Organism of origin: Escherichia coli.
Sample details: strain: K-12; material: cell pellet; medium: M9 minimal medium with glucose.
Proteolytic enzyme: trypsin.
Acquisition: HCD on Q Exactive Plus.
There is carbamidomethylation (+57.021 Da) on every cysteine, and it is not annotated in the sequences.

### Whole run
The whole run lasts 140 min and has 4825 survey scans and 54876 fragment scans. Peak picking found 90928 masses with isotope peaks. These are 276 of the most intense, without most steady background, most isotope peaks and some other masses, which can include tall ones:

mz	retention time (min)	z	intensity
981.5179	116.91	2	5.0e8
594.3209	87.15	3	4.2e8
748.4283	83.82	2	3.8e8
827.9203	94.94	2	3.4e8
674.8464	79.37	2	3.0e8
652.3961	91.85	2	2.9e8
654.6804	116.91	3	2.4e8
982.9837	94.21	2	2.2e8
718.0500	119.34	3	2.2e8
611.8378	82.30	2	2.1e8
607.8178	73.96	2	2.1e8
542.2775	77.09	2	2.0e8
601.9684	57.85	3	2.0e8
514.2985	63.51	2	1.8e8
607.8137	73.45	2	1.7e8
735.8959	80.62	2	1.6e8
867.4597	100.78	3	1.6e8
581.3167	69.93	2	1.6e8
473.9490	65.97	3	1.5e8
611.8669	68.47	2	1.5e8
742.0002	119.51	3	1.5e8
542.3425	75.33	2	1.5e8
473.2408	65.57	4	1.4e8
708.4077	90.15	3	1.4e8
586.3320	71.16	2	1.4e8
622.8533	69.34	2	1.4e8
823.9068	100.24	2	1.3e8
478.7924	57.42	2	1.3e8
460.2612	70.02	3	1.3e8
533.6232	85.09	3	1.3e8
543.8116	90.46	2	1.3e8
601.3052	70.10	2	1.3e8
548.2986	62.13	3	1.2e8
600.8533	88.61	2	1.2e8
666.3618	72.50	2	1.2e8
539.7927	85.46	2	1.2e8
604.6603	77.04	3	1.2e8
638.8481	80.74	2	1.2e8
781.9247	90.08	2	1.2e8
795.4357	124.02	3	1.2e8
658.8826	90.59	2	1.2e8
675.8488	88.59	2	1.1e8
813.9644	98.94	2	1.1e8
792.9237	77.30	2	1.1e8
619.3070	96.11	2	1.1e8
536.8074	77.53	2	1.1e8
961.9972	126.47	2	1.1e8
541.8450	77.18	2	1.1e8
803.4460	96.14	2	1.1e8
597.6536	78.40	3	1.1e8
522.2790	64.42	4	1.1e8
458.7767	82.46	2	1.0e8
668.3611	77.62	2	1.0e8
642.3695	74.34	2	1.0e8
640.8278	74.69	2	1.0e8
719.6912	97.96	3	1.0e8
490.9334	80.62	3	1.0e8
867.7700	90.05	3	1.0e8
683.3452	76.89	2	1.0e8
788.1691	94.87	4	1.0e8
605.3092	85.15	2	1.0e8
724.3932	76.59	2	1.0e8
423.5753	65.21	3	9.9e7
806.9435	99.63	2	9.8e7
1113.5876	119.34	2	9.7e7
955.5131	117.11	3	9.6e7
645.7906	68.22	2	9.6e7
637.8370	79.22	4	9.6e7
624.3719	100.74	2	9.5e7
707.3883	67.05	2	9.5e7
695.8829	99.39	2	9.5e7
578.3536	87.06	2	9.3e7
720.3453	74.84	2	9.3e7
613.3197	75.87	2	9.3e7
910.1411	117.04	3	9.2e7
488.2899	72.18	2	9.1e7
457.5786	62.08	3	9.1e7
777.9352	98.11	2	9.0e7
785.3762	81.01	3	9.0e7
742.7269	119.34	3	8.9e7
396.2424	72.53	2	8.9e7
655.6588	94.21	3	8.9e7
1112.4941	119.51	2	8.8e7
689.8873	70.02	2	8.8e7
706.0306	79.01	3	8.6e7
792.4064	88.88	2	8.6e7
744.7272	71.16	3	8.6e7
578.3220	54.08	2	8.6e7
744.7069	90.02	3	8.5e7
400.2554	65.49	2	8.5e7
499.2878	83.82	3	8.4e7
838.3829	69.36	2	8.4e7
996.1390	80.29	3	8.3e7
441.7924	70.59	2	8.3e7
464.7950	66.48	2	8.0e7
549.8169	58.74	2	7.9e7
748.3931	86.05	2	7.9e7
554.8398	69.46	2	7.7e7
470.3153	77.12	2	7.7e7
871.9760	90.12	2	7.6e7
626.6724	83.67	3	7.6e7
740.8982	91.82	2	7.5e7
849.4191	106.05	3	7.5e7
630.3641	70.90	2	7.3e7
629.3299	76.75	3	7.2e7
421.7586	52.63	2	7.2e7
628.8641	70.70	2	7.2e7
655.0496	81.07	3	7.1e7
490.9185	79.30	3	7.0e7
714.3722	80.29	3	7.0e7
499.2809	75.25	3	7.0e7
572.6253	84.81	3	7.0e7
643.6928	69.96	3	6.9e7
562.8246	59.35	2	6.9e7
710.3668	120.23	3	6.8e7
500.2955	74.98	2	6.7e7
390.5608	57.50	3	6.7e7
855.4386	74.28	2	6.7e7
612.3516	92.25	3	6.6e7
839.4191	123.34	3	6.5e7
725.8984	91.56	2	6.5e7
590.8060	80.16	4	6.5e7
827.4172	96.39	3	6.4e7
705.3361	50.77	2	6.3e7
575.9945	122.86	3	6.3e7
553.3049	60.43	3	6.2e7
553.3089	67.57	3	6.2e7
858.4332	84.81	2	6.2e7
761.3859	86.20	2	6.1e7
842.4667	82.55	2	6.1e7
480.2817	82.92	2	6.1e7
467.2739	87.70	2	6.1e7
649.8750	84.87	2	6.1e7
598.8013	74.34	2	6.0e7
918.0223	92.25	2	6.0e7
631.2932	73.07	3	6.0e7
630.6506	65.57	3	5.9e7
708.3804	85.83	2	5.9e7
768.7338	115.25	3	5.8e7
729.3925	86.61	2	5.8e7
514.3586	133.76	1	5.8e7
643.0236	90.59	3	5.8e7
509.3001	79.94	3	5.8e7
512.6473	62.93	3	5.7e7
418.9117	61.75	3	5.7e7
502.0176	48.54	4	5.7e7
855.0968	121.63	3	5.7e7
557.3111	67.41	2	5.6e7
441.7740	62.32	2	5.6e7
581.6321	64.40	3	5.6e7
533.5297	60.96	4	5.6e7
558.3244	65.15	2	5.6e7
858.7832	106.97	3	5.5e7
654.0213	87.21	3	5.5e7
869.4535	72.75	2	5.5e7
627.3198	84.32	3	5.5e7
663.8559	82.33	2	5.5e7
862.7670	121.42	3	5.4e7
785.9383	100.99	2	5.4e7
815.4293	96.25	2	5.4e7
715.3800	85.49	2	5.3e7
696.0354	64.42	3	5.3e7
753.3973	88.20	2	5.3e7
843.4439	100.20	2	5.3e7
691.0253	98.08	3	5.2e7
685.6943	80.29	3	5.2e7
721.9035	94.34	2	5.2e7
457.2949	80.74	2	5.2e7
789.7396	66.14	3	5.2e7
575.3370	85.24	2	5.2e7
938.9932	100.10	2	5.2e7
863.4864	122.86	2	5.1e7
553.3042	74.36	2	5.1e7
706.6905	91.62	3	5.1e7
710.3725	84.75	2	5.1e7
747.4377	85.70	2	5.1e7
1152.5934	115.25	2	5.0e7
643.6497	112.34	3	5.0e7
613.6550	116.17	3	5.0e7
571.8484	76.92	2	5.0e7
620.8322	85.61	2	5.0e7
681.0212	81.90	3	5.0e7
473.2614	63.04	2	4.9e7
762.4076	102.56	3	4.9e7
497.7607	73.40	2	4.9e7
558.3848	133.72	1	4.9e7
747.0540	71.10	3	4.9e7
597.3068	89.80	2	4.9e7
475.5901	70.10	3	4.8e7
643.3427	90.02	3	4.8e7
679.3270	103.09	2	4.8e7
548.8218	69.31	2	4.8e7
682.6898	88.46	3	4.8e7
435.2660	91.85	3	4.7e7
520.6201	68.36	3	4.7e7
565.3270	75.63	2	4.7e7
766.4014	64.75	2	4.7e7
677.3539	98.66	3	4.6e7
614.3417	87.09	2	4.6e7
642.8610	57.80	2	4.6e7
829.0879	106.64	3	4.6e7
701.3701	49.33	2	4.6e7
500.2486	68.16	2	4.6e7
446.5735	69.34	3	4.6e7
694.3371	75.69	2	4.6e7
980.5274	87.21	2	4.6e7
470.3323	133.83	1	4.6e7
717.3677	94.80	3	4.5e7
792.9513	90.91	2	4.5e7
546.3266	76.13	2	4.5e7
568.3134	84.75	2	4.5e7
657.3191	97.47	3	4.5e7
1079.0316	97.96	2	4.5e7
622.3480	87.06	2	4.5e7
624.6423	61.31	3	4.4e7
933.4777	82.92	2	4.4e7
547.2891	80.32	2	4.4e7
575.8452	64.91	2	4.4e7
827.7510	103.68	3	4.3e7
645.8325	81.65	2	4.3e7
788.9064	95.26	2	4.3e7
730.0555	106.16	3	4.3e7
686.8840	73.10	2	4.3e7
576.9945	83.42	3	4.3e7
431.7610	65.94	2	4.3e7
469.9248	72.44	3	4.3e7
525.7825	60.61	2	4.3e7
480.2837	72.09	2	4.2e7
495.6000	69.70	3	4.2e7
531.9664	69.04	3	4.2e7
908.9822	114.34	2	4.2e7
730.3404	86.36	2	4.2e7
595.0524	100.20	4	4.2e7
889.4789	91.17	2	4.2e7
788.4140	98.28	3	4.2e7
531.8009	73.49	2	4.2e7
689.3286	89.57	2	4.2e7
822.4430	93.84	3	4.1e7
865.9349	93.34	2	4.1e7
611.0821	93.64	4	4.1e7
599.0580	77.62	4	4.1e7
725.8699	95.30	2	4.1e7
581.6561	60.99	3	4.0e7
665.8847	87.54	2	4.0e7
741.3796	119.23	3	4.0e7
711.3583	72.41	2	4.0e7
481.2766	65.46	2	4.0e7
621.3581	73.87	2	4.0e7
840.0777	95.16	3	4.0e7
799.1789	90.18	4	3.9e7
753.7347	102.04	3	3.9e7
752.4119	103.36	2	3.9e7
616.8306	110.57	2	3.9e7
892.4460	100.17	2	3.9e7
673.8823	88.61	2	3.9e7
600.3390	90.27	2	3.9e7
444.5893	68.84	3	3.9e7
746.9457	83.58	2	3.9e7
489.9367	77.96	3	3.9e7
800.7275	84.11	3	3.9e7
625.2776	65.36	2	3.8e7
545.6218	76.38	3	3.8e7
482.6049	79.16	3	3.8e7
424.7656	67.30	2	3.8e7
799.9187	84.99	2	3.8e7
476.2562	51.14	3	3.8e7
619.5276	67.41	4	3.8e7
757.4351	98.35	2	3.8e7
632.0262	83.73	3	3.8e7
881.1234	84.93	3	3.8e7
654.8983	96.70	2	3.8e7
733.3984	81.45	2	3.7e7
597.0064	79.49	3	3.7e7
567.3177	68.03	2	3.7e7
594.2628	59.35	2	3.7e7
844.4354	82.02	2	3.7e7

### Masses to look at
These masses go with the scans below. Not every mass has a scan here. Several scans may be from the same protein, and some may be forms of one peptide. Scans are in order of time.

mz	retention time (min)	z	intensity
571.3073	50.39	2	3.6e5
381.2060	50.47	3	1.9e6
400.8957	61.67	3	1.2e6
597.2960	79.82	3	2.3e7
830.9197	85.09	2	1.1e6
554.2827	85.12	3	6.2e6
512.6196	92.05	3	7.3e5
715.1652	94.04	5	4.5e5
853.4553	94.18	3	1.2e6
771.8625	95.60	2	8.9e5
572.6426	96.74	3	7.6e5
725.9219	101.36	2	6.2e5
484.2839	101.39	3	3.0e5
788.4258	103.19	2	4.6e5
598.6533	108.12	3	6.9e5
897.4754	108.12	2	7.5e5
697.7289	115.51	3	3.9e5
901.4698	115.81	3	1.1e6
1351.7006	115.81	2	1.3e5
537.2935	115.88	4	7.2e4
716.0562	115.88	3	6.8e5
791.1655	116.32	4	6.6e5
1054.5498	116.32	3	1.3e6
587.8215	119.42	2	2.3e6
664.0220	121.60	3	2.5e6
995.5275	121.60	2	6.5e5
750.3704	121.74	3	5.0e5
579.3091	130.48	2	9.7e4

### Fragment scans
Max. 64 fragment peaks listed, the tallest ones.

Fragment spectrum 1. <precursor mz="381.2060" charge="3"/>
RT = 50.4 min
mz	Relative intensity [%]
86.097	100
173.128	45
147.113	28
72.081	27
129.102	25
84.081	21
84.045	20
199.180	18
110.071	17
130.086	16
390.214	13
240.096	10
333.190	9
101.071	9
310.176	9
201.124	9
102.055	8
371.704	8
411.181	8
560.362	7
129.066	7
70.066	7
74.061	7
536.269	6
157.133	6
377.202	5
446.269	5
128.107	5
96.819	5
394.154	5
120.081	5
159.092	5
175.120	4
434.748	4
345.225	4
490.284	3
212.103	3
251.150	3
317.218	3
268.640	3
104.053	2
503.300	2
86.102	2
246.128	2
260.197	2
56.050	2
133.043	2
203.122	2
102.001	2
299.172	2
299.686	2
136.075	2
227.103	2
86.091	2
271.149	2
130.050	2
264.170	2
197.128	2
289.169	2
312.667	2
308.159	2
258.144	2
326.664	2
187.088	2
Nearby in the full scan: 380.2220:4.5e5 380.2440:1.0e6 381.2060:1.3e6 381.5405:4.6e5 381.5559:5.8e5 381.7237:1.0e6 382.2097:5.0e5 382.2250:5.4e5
Likeliest peptide: CLHLQLTEK, probability 0.98
Ion assignments: imm(L/I) at 86.097, y1 at 147.113, y1-H2O at 129.102, imm(K-NH3) at 84.081, imm(E-H2O) at 84.045, imm(H) at 110.071, y1-NH3 at 130.086, imm(Q) at 101.071, imm(E) at 102.055, b3 at 411.181, y1^2 at 74.061, y3 at 377.202, y7^2 at 434.748, y4 at 490.284, a2 at 246.128, a1 at 133.043, y2-H2O at 258.144, b5^2 at 326.664

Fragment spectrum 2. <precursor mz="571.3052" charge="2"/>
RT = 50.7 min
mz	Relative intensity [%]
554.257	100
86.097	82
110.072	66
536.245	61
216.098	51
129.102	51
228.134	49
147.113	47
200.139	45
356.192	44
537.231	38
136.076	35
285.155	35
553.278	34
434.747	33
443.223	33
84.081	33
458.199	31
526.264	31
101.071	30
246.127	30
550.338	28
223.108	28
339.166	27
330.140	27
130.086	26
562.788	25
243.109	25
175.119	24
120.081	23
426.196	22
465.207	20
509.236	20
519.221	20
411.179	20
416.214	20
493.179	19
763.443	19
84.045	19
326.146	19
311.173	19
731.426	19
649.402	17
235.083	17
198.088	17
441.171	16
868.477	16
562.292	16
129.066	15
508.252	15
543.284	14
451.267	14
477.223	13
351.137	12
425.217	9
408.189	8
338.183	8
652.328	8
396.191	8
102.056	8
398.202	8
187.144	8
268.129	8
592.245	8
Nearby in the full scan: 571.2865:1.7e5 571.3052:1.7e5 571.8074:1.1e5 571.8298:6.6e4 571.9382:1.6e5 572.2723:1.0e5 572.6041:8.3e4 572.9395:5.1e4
Same neutral mass as scan 1, in a different charge state and at about the same time. Recurring here: that scan's b3, y1 and y7^2.
Likeliest peptide: CLHLQLTEK, probability 0.98
Ion assignments: imm(L/I) at 86.097, imm(H) at 110.072, y1-H2O at 129.102, y1 at 147.113, y7^2 at 434.747, imm(K-NH3) at 84.081, imm(Q) at 101.071, a2 at 246.127, y1-NH3 at 130.086, prec-NH3^2 at 562.788, b3 at 411.179, imm(E-H2O) at 84.045, y6 at 731.426, y7 at 868.477, prec-H2O^2 at 562.292, b7-NH3^2 at 425.217, b5 at 652.328, imm(E) at 102.056

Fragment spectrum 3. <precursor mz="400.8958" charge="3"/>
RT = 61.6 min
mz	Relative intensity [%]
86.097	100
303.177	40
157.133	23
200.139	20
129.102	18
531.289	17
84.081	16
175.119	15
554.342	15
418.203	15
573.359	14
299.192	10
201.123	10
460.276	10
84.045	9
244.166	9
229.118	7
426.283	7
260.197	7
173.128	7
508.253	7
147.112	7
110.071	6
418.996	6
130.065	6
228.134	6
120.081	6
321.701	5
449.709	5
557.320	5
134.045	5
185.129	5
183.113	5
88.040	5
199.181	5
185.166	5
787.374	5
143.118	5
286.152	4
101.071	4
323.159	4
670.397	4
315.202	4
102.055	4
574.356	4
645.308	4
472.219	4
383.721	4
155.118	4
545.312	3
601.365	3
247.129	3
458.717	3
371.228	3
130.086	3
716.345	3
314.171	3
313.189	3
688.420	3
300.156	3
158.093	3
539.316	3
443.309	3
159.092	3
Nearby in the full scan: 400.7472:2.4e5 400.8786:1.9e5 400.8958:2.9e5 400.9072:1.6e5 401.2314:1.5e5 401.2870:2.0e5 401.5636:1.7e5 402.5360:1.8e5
Likeliest peptide: IKEWILDQR, probability 0.99
Ion assignments: imm(L/I) at 86.097, y2 at 303.177, y4 at 531.289, imm(K-NH3) at 84.081, y1 at 175.119, y3 at 418.203, imm(E-H2O) at 84.045, imm(D) at 88.040, y2-NH3 at 286.152, imm(Q) at 101.071, b5 at 670.397, imm(E) at 102.055, b3 at 371.228, y1-NH3 at 158.093, imm(W) at 159.092

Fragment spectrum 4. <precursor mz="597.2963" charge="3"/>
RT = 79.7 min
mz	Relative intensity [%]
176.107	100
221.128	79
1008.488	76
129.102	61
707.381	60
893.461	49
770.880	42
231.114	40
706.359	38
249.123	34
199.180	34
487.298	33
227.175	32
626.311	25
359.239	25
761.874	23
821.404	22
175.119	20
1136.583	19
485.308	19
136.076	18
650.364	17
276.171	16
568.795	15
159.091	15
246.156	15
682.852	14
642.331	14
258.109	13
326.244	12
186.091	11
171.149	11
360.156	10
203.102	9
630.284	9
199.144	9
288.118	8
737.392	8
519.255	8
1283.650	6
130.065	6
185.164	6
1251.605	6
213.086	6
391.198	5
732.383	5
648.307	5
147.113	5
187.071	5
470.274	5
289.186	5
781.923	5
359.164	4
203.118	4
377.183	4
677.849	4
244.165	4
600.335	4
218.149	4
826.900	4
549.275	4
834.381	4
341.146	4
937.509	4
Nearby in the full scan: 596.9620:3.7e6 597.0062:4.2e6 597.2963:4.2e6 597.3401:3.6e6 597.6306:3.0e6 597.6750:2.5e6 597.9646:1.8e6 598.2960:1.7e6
Likeliest peptide: unknown
Seems to contain ions of: FTEGAFKDWGYQLAR, 3+, precursor 596.96. Ions: y1 at 175.119, y2 at 246.156, b2 at 249.123, y3 at 359.239, y4 at 487.298, y5 at 650.364, y6 at 707.381, y7 at 893.461, y8 at 1008.488, y9 at 1136.583, y10 at 1283.650

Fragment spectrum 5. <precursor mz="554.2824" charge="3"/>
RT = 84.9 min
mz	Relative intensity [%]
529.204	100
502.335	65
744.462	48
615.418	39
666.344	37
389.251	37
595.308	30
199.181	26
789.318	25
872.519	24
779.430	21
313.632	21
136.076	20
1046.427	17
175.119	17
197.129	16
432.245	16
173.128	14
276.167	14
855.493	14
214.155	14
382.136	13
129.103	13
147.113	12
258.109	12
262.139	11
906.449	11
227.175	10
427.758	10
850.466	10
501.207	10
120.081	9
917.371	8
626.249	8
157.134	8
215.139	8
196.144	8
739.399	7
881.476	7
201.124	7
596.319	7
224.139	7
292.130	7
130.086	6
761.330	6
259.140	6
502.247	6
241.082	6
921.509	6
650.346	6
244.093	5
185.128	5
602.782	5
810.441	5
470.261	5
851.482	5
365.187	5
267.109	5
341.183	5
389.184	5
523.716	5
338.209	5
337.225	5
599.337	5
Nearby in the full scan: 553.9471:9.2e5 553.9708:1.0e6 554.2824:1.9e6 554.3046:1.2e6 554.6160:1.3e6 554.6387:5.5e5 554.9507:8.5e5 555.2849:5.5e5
Likeliest peptide: HEDFPYQEILLTR, probability 0.99
Ion assignments: b4 at 529.204, y4 at 502.335, y6 at 744.462, y5 at 615.418, y3 at 389.251, int. IL-CO at 199.181, b6 at 789.318, y7 at 872.519, b5^2 at 313.632, imm(Y) at 136.076, b8 at 1046.427, y1 at 175.119, int. LT-H2O at 197.129, y2 at 276.167, y7-NH3 at 855.493, b3 at 382.136, int. QE at 258.109, int. IL at 227.175, y7-H2O^2 at 427.758, a4 at 501.207, imm(F) at 120.081, b7 at 917.371, int. LT at 215.139, int. YQ at 292.130, a6 at 761.330, y2-NH3 at 259.140, b2 at 267.109, int. PYQ at 389.184, b8^2 at 523.716

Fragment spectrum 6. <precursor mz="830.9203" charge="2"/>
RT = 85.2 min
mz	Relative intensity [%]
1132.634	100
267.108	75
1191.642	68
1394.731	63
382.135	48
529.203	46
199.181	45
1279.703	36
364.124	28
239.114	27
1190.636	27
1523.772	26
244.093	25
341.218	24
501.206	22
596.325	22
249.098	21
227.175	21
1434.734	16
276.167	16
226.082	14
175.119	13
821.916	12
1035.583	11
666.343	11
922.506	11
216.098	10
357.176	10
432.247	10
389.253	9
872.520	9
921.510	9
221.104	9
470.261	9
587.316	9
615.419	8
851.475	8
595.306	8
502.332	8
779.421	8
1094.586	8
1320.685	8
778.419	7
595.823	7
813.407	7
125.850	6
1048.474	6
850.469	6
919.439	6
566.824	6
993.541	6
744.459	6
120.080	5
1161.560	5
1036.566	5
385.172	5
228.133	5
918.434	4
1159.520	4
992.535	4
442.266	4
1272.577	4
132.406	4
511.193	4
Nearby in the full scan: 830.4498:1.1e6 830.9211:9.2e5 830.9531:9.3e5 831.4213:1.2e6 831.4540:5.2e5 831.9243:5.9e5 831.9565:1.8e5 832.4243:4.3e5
Same neutral mass as scan 5, in a different charge state and at about the same time. Recurring here: scan 5's b4, y1, y2, y3, y4, y5, y6 and y7.
Likeliest peptide: HEDFPYQEILLTR, probability 0.99
Ion assignments: y9 at 1132.634, b2 at 267.108, y11 at 1394.731, b3 at 382.135, b4 at 529.203, int. IL-CO at 199.181, y10 at 1279.703, b3-H2O at 364.124, a2 at 239.114, y12 at 1523.772, a4 at 501.206, b2-H2O at 249.098, int. IL at 227.175, y2 at 276.167, y1 at 175.119, prec-H2O^2 at 821.916, y8 at 1035.583, y3 at 389.253, y7 at 872.520, y5 at 615.419, y4 at 502.332, y9^2 at 566.824, y6 at 744.459, imm(F) at 120.080, b10 at 1272.577, b4-H2O at 511.193

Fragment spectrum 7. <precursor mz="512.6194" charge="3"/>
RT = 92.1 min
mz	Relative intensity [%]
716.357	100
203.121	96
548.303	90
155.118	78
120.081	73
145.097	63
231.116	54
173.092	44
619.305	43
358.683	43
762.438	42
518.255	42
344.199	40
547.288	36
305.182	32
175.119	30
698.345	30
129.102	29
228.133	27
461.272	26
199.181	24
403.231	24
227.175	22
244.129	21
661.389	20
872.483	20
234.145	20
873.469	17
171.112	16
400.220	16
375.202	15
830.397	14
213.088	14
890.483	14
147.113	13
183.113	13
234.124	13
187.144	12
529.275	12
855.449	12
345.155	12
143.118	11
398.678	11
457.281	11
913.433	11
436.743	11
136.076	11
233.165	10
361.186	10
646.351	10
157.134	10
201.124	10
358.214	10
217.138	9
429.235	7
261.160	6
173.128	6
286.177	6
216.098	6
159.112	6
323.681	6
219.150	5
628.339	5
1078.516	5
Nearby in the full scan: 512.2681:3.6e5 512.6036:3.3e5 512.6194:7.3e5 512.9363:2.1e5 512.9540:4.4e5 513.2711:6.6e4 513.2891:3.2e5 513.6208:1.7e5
Likeliest peptide: TALNFVQTLSGVASK, probability 0.99
Ion assignments: y6 at 548.303, imm(F) at 120.081, a2 at 145.097, b2 at 173.092, y8 at 762.438, b5 at 547.288, y3 at 305.182, y1-H2O at 129.102, int. GVA at 228.133, y5 at 461.272, int. SGV at 244.129, y7 at 661.389, y9-H2O at 872.483, y2 at 234.145, y9-NH3 at 873.469, b4 at 400.220, int. LNF at 375.202, y1 at 147.113, b5-H2O at 529.275, y9-H2O^2 at 436.743, int. NFV at 361.186, b6 at 646.351, b3 at 286.177
Apparently also in the isolation window: VMLLFTNPTDVER, 3+, precursor 512.27. Ions: y1 at 175.119, b2 at 231.116, b3 at 344.199, y3 at 403.231, b4 at 457.281, y4 at 518.255, y5 at 619.305, y6 at 716.357, y7 at 830.397, y9 at 1078.516

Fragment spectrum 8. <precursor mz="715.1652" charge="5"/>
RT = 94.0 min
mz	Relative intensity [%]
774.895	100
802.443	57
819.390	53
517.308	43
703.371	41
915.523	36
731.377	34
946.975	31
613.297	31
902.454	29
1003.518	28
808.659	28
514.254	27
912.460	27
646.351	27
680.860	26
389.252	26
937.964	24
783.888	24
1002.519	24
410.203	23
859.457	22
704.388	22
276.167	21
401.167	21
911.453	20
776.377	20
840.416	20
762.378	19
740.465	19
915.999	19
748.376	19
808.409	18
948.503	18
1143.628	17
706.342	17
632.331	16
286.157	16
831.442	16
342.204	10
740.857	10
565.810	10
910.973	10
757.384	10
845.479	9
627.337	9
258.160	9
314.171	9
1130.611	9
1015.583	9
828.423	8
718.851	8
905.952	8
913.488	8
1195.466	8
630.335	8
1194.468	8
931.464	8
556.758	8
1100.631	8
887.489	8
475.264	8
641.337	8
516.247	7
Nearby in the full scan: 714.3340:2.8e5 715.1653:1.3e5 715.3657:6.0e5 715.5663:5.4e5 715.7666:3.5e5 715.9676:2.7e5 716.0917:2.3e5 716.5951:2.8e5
Likeliest peptide: EVLPPQHNCLHQLWSALSTTEKDQLEQITR, probability 0.90
Ion assignments: y13^2 at 774.895, y4 at 517.308, y12^2 at 731.377, b16-H2O^2 at 946.975, y17^2 at 1003.518, y5 at 646.351, y11^2 at 680.860, y3 at 389.252, b13^2 at 783.888, y8 at 1002.519, y2 at 276.167, b15-H2O^2 at 911.453, y14^2 at 831.442, b3 at 342.204, y9^2 at 565.810, y2-H2O at 258.160, y9 at 1130.611, b12-NH3^2 at 718.851, y10^2 at 630.335, y7 at 887.489

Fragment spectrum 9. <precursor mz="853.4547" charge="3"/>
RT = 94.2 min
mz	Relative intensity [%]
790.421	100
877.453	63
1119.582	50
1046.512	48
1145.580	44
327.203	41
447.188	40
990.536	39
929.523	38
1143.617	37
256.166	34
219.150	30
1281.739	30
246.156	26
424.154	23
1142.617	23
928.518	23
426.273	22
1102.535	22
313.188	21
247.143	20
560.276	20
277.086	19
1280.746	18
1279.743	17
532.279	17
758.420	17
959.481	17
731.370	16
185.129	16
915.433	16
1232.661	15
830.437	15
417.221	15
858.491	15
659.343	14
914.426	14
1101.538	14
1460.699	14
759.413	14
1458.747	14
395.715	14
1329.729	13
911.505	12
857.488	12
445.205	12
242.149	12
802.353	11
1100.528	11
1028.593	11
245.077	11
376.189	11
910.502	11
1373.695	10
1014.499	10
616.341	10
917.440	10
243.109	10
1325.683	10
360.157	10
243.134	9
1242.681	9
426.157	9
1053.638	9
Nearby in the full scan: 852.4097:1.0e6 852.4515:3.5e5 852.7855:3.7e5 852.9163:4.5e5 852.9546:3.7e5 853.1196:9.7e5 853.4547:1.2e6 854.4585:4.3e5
Likeliest peptide: AIAAVGAENIATNQIELSPYLQNR at M+2, probability 0.90
Ion assignments: y6 at 790.421, y7 at 877.453, y9 at 1119.582, b4 at 327.203, y8 at 990.536, b3 at 256.166, b5 at 426.273, b2 at 185.129, y10 at 1232.661, y3 at 417.221, y6^2 at 395.715, b10+i at 911.505, int. AAV at 242.149, b10 at 910.502

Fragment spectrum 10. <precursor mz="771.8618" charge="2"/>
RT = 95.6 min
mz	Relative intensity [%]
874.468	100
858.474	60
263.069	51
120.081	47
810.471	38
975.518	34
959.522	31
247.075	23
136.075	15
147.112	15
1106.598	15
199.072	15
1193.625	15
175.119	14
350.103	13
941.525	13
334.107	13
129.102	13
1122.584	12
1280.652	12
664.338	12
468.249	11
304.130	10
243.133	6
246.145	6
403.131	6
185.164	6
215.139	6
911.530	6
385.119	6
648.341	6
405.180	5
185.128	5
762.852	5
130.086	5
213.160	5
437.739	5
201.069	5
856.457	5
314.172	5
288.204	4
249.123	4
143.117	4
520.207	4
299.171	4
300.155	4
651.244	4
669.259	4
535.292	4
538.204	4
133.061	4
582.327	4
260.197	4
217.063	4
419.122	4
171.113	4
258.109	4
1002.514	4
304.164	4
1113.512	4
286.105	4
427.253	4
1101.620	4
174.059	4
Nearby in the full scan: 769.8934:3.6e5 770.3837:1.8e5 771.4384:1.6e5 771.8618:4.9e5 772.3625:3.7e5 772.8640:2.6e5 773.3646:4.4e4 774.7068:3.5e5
Likeliest peptide: MDSSFTPIEQM[Oxidation]LK, probability 0.98
Ion assignments: y7 at 874.468, imm(F) at 120.081, y7-CH4SO at 810.471, y8 at 975.518, b2 at 247.075, y1 at 147.112, b3 at 334.107, y1-H2O at 129.102, y9 at 1122.584, y5 at 664.338, b4-H2O at 403.131, prec-H2O^2 at 762.852, y1-NH3 at 130.086, y7^2 at 437.739, y7-H2O at 856.457, b6-H2O at 651.244, b6 at 669.259, y4 at 535.292, y2 at 260.197

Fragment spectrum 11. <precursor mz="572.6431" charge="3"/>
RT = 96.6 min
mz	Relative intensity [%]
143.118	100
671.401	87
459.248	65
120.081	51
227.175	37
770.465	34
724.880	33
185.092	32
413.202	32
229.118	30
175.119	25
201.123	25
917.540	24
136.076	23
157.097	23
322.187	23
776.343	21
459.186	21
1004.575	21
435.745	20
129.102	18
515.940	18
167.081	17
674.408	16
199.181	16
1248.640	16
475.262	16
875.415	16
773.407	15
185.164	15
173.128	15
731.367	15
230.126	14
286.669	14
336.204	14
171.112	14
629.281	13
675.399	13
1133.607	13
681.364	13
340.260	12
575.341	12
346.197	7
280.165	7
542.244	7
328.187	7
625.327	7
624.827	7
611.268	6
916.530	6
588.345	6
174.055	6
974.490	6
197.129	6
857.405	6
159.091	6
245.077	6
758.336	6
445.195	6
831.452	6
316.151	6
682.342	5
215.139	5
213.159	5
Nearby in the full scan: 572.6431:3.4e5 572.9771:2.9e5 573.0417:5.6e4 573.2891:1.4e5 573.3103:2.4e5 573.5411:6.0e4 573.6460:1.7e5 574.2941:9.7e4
Likeliest peptide: GIPSLDESFVVIHFR, probability 0.99
Ion assignments: a2 at 143.118, y5 at 671.401, y3 at 459.248, imm(F) at 120.081, y6 at 770.465, y12^2 at 724.880, int. PS at 185.092, int. PSLD at 413.202, int. LD at 229.118, y1 at 175.119, int. SL at 201.123, y7 at 917.540, int. PS-CO at 157.097, y2 at 322.187, y8 at 1004.575, y13^3 at 515.940, int. PS-H2O at 167.081, y10 at 1248.640, y13^2 at 773.407, int. VI-CO at 185.164, int. SL-CO at 173.128, y3^2 at 230.126, y4^2 at 286.669, y5^2 at 336.204, b2 at 171.112, int. PSLDES at 629.281, y9 at 1133.607, y11^2 at 681.364, int. PSLDE at 542.244, y10^2+i at 625.327, y10^2 at 624.827, int. DE at 245.077, int. SLDE at 445.195, int. SLD at 316.151, int. VI at 213.159

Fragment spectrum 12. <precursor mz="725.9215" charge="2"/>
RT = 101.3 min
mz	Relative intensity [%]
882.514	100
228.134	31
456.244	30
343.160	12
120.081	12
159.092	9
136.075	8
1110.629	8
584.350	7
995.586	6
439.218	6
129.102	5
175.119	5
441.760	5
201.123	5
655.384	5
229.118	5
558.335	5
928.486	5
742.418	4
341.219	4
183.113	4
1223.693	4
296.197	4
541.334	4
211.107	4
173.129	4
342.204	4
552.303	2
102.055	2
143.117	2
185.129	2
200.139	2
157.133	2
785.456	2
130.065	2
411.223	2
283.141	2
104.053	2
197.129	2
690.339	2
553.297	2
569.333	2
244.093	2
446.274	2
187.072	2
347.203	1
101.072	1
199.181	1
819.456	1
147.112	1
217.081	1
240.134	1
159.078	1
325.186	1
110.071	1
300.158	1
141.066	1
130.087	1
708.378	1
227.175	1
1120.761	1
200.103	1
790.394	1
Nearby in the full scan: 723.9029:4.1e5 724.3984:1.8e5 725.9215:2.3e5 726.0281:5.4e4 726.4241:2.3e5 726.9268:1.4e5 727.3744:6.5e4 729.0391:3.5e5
Likeliest peptide: INLDIPGAVAQALR, probability 0.99
Ion assignments: y9 at 882.514, b2 at 228.134, b4 at 456.244, int. NLD at 343.160, y11 at 1110.629, y10 at 995.586, b4-NH3 at 439.218, y1 at 175.119, y9^2 at 441.760, int. LD-CO at 201.123, int. LD at 229.118, y5 at 558.335, b3 at 341.219, y12 at 1223.693, a5 at 541.334, b2-NH3 at 211.107, int. LDI at 342.204, b5-NH3 at 552.303, int. AL at 185.129, a2 at 200.139, int. AL-CO at 157.133, y8 at 785.456, b5 at 569.333, imm(Q) at 101.072, int. PGAV at 325.186, int. AQ at 200.103

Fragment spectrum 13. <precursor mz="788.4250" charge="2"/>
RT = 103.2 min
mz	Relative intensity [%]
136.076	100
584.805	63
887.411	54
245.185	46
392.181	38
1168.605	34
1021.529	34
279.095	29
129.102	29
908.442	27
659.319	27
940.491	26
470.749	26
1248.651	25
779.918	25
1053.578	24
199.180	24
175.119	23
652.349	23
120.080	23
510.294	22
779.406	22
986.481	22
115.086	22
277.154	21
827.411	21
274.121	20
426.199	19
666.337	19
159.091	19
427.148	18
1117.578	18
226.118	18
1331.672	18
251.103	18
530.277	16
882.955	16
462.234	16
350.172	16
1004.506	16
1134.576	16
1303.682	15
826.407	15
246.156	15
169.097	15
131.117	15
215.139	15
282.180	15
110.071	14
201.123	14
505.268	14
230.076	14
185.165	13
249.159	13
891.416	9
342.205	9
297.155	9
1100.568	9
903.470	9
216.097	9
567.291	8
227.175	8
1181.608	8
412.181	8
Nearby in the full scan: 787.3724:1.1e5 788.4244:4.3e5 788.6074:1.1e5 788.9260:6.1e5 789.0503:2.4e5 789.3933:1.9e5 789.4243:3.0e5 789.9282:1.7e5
Likeliest peptide: LCKQEPALIDYLI, probability 0.99
Ion assignments: imm(Y) at 136.076, b10^2 at 584.805, y2 at 245.185, int. IDY at 392.181, b10 at 1168.605, b5 at 659.319, b8 at 940.491, b8^2 at 470.749, prec-NH3^2 at 779.918, b9 at 1053.578, int. PALID at 510.294, b7 at 827.411, b2 at 274.121, int. QEPA at 426.199, b11^2 at 666.337, b11 at 1331.672, b4 at 530.277, b8-NH3^2 at 462.234, int. PAL at 282.180, y4-H2O at 505.268, int. LID at 342.205, y2-H2O at 227.175

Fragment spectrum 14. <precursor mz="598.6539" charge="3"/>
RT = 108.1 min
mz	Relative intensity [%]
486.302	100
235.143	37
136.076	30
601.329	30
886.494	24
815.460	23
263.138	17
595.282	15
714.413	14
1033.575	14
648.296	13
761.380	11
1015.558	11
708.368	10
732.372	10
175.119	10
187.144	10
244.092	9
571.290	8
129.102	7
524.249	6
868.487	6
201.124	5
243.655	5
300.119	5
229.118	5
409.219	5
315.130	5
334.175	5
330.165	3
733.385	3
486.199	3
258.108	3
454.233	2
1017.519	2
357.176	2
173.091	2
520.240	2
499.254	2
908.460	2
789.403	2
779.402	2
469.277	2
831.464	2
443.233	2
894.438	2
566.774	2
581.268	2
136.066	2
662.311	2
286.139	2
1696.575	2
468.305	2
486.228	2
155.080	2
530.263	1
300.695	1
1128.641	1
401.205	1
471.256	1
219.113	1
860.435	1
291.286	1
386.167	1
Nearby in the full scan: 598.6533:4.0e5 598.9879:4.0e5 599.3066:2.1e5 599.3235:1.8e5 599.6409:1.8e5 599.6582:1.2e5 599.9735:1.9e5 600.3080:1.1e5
Likeliest peptide: VYAADQLFATLDPTLR, probability 0.99
Ion assignments: y4 at 486.302, a2 at 235.143, imm(Y) at 136.076, y5 at 601.329, y8 at 886.494, y7 at 815.460, b2 at 263.138, y6 at 714.413, b6 at 648.296, b7 at 761.380, y9-H2O at 1015.558, y1 at 175.119, int. DQ at 244.092, y8-H2O at 868.487, y4^2 at 243.655, int. ADQ at 315.130, b3 at 334.175, int. TLD at 330.165, a7 at 733.385, int. AAD at 258.108, int. DQL at 357.176, int. AT at 173.091, b5 at 520.240, y4-NH3 at 469.277, int. AT-H2O at 155.080, y10-H2O at 1128.641, int. ATLD at 401.205, int. FA at 219.113, int. AADQ at 386.167
Apparently also in the isolation window: DIKPFMVADALADFSR, 3+, precursor 599.30. Ions: b2 at 229.118, y3 at 409.219, y4 at 524.249, y5 at 595.282, y6 at 708.368, b6 at 732.372, y7 at 779.402

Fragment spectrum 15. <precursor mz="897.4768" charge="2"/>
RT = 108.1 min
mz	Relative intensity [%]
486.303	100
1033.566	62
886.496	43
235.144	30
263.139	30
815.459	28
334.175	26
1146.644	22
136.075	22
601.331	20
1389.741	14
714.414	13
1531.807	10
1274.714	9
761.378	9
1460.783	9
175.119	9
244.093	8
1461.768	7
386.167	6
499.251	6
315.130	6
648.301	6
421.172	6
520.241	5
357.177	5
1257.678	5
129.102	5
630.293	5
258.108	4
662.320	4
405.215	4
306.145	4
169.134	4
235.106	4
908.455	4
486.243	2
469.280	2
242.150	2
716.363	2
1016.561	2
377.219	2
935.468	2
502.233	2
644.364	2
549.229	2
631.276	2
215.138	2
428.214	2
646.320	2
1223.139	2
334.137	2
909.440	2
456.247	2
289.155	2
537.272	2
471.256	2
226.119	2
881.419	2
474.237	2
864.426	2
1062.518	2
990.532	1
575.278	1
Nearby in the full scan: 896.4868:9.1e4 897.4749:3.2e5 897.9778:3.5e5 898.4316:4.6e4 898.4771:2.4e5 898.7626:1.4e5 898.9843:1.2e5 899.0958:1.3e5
The same neutral mass as scan 14, at another charge and at about the same time. The peaks in common include scan 14's b6, b7, y1, y4, y5, y6, y7 and y8.
Likeliest peptide: VYAADQLFATLDPTLR, probability 0.99
Ion assignments: y4 at 486.303, y9 at 1033.566, y8 at 886.496, a2 at 235.144, b2 at 263.139, y7 at 815.459, b3 at 334.175, y10 at 1146.644, imm(Y) at 136.075, y5 at 601.331, y12 at 1389.741, y6 at 714.414, y14 at 1531.807, y11 at 1274.714, b7 at 761.378, y13 at 1460.783, y1 at 175.119, int. DQ at 244.093, int. AADQ at 386.167, int. ADQ at 315.130, b6 at 648.301, int. YAAD at 421.172, b5 at 520.241, int. DQL at 357.177, y11-NH3 at 1257.678, b6-H2O at 630.293, int. AAD at 258.108, b4 at 405.215, int. YAA at 306.145, int. YA at 235.106, b8 at 908.455, y4-NH3 at 469.280, int. QL at 242.150, a4 at 377.219, b5-H2O at 502.233, b6-NH3 at 631.276, int. TL at 215.138, int. ADQL at 428.214, b10-H2O at 1062.518

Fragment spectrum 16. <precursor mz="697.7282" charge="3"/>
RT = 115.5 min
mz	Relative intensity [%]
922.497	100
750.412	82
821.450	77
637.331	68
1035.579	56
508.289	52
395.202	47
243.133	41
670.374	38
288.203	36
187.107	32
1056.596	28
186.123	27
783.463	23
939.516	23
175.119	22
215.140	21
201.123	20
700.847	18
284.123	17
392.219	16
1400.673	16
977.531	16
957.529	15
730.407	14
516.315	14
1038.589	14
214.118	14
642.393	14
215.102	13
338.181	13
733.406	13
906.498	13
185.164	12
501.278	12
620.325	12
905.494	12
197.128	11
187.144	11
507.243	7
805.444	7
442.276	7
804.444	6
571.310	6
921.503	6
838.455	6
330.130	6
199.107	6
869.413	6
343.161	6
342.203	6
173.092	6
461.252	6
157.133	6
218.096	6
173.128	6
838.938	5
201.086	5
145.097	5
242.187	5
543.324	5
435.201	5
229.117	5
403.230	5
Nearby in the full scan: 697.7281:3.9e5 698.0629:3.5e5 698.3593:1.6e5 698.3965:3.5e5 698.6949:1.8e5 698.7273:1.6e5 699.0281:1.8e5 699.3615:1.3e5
Likeliest peptide: LKDDVVISSVITALELGYR, probability 0.99
Ion assignments: y8 at 922.497, y6 at 750.412, y7 at 821.450, y5 at 637.331, y9 at 1035.579, y4 at 508.289, y3 at 395.202, int. LE at 243.133, b6 at 670.374, int. SV at 187.107, b10 at 1056.596, b7 at 783.463, b9-H2O at 939.516, y1 at 175.119, int. IT at 215.140, int. IS at 201.123, b9 at 957.529, b10-H2O at 1038.589, int. DV at 215.102, y2 at 338.181, int. IT-H2O at 197.128, int. IT-CO at 187.144, b5 at 571.310, int. DDV at 330.130, int. TA at 173.092, int. IS-CO at 173.128, int. TA-CO at 145.097, b2 at 242.187

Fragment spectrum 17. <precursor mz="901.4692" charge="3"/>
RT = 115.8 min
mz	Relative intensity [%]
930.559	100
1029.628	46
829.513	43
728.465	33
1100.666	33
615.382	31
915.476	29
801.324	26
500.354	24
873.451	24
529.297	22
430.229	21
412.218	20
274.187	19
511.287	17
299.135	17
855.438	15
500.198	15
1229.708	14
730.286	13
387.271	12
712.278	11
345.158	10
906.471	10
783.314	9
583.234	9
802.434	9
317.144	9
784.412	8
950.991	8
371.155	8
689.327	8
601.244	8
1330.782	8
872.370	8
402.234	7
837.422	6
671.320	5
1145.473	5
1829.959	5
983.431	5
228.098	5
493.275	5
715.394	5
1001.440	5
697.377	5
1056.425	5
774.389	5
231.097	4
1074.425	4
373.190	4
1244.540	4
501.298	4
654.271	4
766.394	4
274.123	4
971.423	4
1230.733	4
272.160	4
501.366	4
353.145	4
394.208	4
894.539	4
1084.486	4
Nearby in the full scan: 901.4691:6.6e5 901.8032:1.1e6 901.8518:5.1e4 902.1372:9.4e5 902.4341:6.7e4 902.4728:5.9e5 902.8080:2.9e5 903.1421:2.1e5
Likeliest peptide: SASALVCLAPGSEETEAVTTIDLLVR, probability 0.99
Ion assignments: y8 at 930.559, y9 at 1029.628, y7 at 829.513, y6 at 728.465, y10 at 1100.666, y5 at 615.382, y17^2 at 915.476, y4 at 500.354, b9 at 873.451, b6 at 529.297, b5 at 430.229, b5-H2O at 412.218, y2 at 274.187, b6-H2O at 511.287, b4-H2O at 299.135, b9-H2O at 855.438, int. PGSEE at 500.198, y11 at 1229.708, y3 at 387.271, int. CLA at 345.158, y17-H2O^2 at 906.471, b4 at 317.144, y18^2 at 950.991, int. PGSE at 371.155, b7 at 689.327, int. PGSEET at 601.244, a5 at 402.234, b7-H2O at 671.320, y17 at 1829.959, b3-H2O at 228.098, int. ET at 231.097, int. LVC at 373.190, int. CL at 274.123, int. SAL at 272.160

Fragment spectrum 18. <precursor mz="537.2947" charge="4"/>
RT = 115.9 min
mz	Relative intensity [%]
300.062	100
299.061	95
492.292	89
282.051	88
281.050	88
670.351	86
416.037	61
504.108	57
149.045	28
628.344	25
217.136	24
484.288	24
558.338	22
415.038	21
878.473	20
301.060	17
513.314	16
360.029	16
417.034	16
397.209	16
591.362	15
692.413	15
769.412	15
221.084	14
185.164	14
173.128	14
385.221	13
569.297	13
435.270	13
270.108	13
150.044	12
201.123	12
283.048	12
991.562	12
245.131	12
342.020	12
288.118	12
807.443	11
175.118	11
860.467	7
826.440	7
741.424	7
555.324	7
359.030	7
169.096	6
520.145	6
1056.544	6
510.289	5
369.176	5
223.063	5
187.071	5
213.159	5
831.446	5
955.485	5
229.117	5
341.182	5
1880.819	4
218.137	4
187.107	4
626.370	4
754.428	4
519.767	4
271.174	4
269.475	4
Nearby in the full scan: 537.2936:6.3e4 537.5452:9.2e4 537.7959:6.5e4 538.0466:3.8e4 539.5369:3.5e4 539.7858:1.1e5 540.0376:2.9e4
Likeliest peptide: RIDVADVGETVLADTVGFIR, probability 0.99
Ion assignments: y4 at 492.292, b6 at 670.351, b4 at 484.288, y8 at 878.473, y5 at 591.362, y6 at 692.413, b7 at 769.412, b3 at 385.221, b11-H2O^2 at 569.297, y3 at 435.270, int. GET-H2O at 270.108, y9 at 991.562, int. GET at 288.118, y7 at 807.443, y1 at 175.118, y8-H2O at 860.467, b8 at 826.440, a7 at 741.424, b5 at 555.324, b10 at 1056.544, b9 at 955.485, y3^2 at 218.137, b10-H2O^2 at 519.767, y2-NH3 at 271.174

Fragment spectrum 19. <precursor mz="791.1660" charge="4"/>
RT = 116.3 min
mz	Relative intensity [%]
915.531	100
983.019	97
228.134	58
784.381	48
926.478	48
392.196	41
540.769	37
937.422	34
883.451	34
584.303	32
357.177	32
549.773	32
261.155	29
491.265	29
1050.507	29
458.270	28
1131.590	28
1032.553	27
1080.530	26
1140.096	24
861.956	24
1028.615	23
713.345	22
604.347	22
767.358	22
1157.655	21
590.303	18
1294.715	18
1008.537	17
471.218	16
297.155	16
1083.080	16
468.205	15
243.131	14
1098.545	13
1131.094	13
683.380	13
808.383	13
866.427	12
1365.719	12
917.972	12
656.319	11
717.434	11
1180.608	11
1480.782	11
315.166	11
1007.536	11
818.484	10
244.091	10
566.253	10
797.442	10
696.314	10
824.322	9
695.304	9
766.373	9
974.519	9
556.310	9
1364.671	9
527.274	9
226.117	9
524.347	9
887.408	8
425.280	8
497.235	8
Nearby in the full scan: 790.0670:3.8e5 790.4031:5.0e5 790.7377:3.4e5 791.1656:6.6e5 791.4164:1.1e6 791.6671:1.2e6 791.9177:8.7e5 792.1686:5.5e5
Likeliest peptide: VQENIEAVNTVLEEIDAHEIPTLLVMNK, probability 0.99
Ion assignments: y8 at 915.531, y17^2 at 983.019, b2 at 228.134, b7 at 784.381, y16^2 at 926.478, y3 at 392.196, b8 at 883.451, b5 at 584.303, b3 at 357.177, y2 at 261.155, y4 at 491.265, y8^2 at 458.270, y20-NH3^2 at 1131.590, y18^2 at 1032.553, b10-H2O at 1080.530, y20^2 at 1140.096, y15^2 at 861.956, y9 at 1028.615, b6 at 713.345, y5 at 604.347, b7-NH3 at 767.358, y10 at 1157.655, y11 at 1294.715, b4 at 471.218, int. VNT-H2O at 297.155, y19^2 at 1083.080, int. IE at 243.131, b10 at 1098.545, y20-H2O^2 at 1131.094, y12^2 at 683.380, b8-NH3 at 866.427, y16-NH3^2 at 917.972, y6 at 717.434, y13 at 1480.782, int. VNT at 315.166, y7 at 818.484, int. EN at 244.091, y14^2 at 797.442, b6-NH3 at 696.314, b7-H2O at 766.373, a5 at 556.310, int. PTLLV at 524.347

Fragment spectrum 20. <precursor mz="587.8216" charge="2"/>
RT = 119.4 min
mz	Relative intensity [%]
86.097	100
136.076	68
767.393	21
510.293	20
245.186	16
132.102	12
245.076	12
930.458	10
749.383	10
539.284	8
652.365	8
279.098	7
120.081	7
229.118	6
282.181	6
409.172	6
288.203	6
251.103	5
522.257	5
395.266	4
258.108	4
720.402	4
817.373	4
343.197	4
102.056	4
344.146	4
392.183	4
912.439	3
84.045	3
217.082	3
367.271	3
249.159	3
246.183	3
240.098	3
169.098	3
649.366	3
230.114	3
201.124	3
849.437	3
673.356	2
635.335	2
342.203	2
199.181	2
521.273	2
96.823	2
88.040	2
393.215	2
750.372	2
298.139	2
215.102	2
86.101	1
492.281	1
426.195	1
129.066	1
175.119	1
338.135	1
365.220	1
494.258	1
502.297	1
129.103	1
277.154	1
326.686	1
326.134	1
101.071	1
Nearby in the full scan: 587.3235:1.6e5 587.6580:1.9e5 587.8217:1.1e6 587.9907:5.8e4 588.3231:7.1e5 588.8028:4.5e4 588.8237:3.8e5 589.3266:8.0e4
Relative to scan 13, this peptide measures about 401.21 Da lighter. Shared peaks include that scan's y2. Shifted by that mass: scan 13's b5 to 258.108 (b2 here), b7 to 426.195 (b4 here), b8 to 539.284 (b5 here), b9 to 652.365 (b6 here), b10 to 767.393 (b7 here).
Likeliest peptide: QEPALIDYLI, probability 0.99
Ion assignments: imm(L/I) at 86.097, imm(Y) at 136.076, b7 at 767.393, int. PALID at 510.293, y2 at 245.186, y1 at 132.102, b8 at 930.458, b7-H2O at 749.383, b5 at 539.284, b6 at 652.365, int. DY at 279.098, int. ID at 229.118, int. PAL at 282.181, b4-NH3 at 409.172, int. DY-CO at 251.103, b5-NH3 at 522.257, int. PALI at 395.266, b2 at 258.108, imm(E) at 102.056, int. IDY at 392.183, b8-H2O at 912.439, imm(E-H2O) at 84.045, int. YL-CO at 249.159, b2-H2O at 240.098, int. PA at 169.098, a2 at 230.114, int. ID-CO at 201.124, int. PALIDY at 673.356, b6-NH3 at 635.335, int. LID at 342.203, b5-H2O at 521.273, imm(D) at 88.040, b7-NH3 at 750.372, int. EPA at 298.139, b4 at 426.195, b3-NH3 at 338.135, int. YL at 277.154, a1 at 101.071

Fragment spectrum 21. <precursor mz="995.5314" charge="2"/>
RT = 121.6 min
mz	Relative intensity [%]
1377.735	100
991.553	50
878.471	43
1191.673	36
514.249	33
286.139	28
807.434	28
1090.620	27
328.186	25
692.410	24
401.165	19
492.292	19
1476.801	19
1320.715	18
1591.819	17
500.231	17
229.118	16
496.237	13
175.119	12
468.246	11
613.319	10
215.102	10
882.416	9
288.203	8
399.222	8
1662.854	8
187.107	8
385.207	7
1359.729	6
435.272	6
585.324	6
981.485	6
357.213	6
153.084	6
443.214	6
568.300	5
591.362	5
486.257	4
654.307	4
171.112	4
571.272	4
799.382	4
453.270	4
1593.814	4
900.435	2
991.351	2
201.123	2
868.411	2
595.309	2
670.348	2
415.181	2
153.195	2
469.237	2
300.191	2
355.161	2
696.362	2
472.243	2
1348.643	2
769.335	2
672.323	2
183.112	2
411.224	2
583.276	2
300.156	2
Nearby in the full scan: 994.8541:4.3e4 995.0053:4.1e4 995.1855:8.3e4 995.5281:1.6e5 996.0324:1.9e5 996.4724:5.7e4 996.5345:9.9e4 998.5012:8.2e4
Relative to scan 18, the neutral mass is about 156.10 Da lighter. Shared peaks include scan 18's y1, y3, y4, y5, y6, y7, y8 and y9. Shifted by that mass: that scan's b3 to 229.118 (b2 here), b4 to 328.186 (b3 here), b5 to 399.222 (b4 here), b6 to 514.249 (b5 here), b7 to 613.319 (b6 here).
Likeliest peptide: IDVADVGETVLADTVGFIR, probability 0.99
Ion assignments: y13 at 1377.735, y9 at 991.553, y8 at 878.471, y11 at 1191.673, b5 at 514.249, int. DVA at 286.139, y7 at 807.434, y10 at 1090.620, b3 at 328.186, y6 at 692.410, int. DVAD at 401.165, y4 at 492.292, y14 at 1476.801, y12 at 1320.715, y15 at 1591.819, b2 at 229.118, b5-H2O at 496.237, y1 at 175.119, b6 at 613.319, int. DV at 215.102, b9-H2O at 882.416, y2 at 288.203, b4 at 399.222, y16 at 1662.854, int. DV-CO at 187.107, int. VADV at 385.207, y13-H2O at 1359.729, y3 at 435.272, a6 at 585.324, b10-H2O at 981.485, y5 at 591.362, a5 at 486.257, int. VA at 171.112, b8 at 799.382, b9 at 900.435, a2 at 201.123, b6-H2O at 595.309, a3 at 300.191, int. LAD at 300.156

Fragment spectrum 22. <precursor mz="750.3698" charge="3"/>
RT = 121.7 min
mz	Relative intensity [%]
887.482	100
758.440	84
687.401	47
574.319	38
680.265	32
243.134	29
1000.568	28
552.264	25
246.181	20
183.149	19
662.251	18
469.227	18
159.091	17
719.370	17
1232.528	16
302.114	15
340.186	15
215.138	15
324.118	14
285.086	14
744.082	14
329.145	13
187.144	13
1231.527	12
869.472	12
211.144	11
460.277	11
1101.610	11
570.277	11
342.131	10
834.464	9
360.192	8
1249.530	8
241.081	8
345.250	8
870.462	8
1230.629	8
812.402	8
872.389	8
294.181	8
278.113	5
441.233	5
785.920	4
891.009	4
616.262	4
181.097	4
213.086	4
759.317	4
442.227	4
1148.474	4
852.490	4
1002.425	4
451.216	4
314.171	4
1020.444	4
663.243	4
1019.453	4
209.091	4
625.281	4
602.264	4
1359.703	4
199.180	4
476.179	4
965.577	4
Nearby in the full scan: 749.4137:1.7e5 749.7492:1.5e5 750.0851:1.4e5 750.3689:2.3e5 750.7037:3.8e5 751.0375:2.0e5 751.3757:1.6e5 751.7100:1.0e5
Likeliest peptide: WDYNTPIEETLEALNDVVK, probability 0.99
Ion assignments: y8 at 887.482, y7 at 758.440, y6 at 687.401, y5 at 574.319, b5 at 680.265, int. IE at 243.134, y9 at 1000.568, y2 at 246.181, int. PI-CO at 183.149, b5-H2O at 662.251, int. PIEE at 469.227, imm(W) at 159.091, b10-H2O+i at 1232.528, b2 at 302.114, int. PIE at 340.186, int. TL at 215.138, int. NDV at 329.145, int. TL-CO at 187.144, b10-H2O at 1231.527, y8-H2O at 869.472, int. PI at 211.144, y4 at 460.277, y10 at 1101.610, int. PIEET at 570.277, b10 at 1249.530, y3 at 345.250, y8-NH3 at 870.462, b7-H2O at 872.389, int. YN at 278.113, int. TPIE at 441.233, b6-H2O at 759.317, int. LNDV at 442.227, b9 at 1148.474, b8-NH3 at 1002.425, int. LEA at 314.171, b5-NH3 at 663.243, b8 at 1019.453, y12 at 1359.703

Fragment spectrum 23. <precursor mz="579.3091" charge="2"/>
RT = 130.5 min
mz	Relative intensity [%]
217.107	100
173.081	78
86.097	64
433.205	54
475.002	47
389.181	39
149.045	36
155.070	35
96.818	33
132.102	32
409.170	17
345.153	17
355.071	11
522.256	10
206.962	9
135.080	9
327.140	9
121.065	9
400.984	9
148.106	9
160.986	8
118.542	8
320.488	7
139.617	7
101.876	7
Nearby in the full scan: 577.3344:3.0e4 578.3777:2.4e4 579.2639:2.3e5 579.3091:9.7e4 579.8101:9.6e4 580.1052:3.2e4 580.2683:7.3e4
Compared with scan 20, this peptide measures about 17.03 Da lighter. Recurring here: scan 20's y1. Moved by the same mass: scan 20's b4 to 409.170, b5 to 522.256.
Likeliest peptide: [Gln->pyro-Glu]-QEPALIDYLI, probability 0.90
Ion assignments: imm(L/I) at 86.097, y1 at 132.102, b4 at 409.170, b5 at 522.256

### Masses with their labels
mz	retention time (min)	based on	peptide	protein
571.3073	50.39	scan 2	CLHLQLTEK	mprA
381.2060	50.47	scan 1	CLHLQLTEK	mprA
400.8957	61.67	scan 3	IKEWILDQR	rluD
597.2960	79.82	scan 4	unassigned	-
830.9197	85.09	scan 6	HEDFPYQEILLTR	mprA
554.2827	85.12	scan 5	HEDFPYQEILLTR	mprA
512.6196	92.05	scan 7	TALNFVQTLSGVASK	nadC
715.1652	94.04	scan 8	EVLPPQHNCLHQLWSALSTTEKDQLEQITR	mprA
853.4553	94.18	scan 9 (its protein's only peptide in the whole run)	AIAAVGAENIATNQIELSPYLQNR at M+2	dkgB (rests on one peptide)
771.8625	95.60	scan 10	MDSSFTPIEQM[Oxidation]LK	mprA
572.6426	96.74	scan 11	GIPSLDESFVVIHFR	prkB
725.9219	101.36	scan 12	INLDIPGAVAQALR	nadC
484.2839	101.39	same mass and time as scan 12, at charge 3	INLDIPGAVAQALR	nadC
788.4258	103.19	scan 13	LCKQEPALIDYLI	hflX
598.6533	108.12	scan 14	VYAADQLFATLDPTLR	hflX
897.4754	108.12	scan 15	VYAADQLFATLDPTLR	hflX
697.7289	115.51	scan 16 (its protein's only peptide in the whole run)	LKDDVVISSVITALELGYR	dkgB (rests on one peptide)
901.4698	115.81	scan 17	SASALVCLAPGSEETEAVTTIDLLVR	yajL
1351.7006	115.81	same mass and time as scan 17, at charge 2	SASALVCLAPGSEETEAVTTIDLLVR	yajL
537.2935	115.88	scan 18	RIDVADVGETVLADTVGFIR	hflX
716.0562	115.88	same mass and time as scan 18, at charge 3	RIDVADVGETVLADTVGFIR	hflX
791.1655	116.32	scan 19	VQENIEAVNTVLEEIDAHEIPTLLVMNK	hflX
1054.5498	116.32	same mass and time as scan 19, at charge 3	VQENIEAVNTVLEEIDAHEIPTLLVMNK	hflX
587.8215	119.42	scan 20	QEPALIDYLI	hflX
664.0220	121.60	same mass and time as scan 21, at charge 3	IDVADVGETVLADTVGFIR	hflX
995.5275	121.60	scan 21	IDVADVGETVLADTVGFIR	hflX
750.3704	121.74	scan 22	WDYNTPIEETLEALNDVVK	yajO
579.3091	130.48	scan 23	[Gln->pyro-Glu]-QEPALIDYLI	hflX

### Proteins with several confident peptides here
- Scans 1, 2, 5, 6, 8 and 10: 4 peptides of Transcriptional repressor MprA (mprA, P0ACS1). These scans cover residues 1-13, 19-31, 112-120 and 127-156 of its 176 residues.
- Scans 7 and 12: 2 peptides of Nicotinate-nucleotide pyrophosphorylase [carboxylating] (nadC, P30011). These scans cover residues 19-32 and 120-134 of its 297 residues.
- Scans 9 and 16: 2 peptides of Methylglyoxal reductase DkgB (dkgB, P30863). These scans cover residues 13-31 and 139-162 of its 267 residues.
- Scans 13, 14, 15, 18, 19, 20, 21 and 23: 6 peptides of GTPase HflX (hflX, P25519). These scans cover residues 222-257, 291-318 and 414-426 of its 426 residues.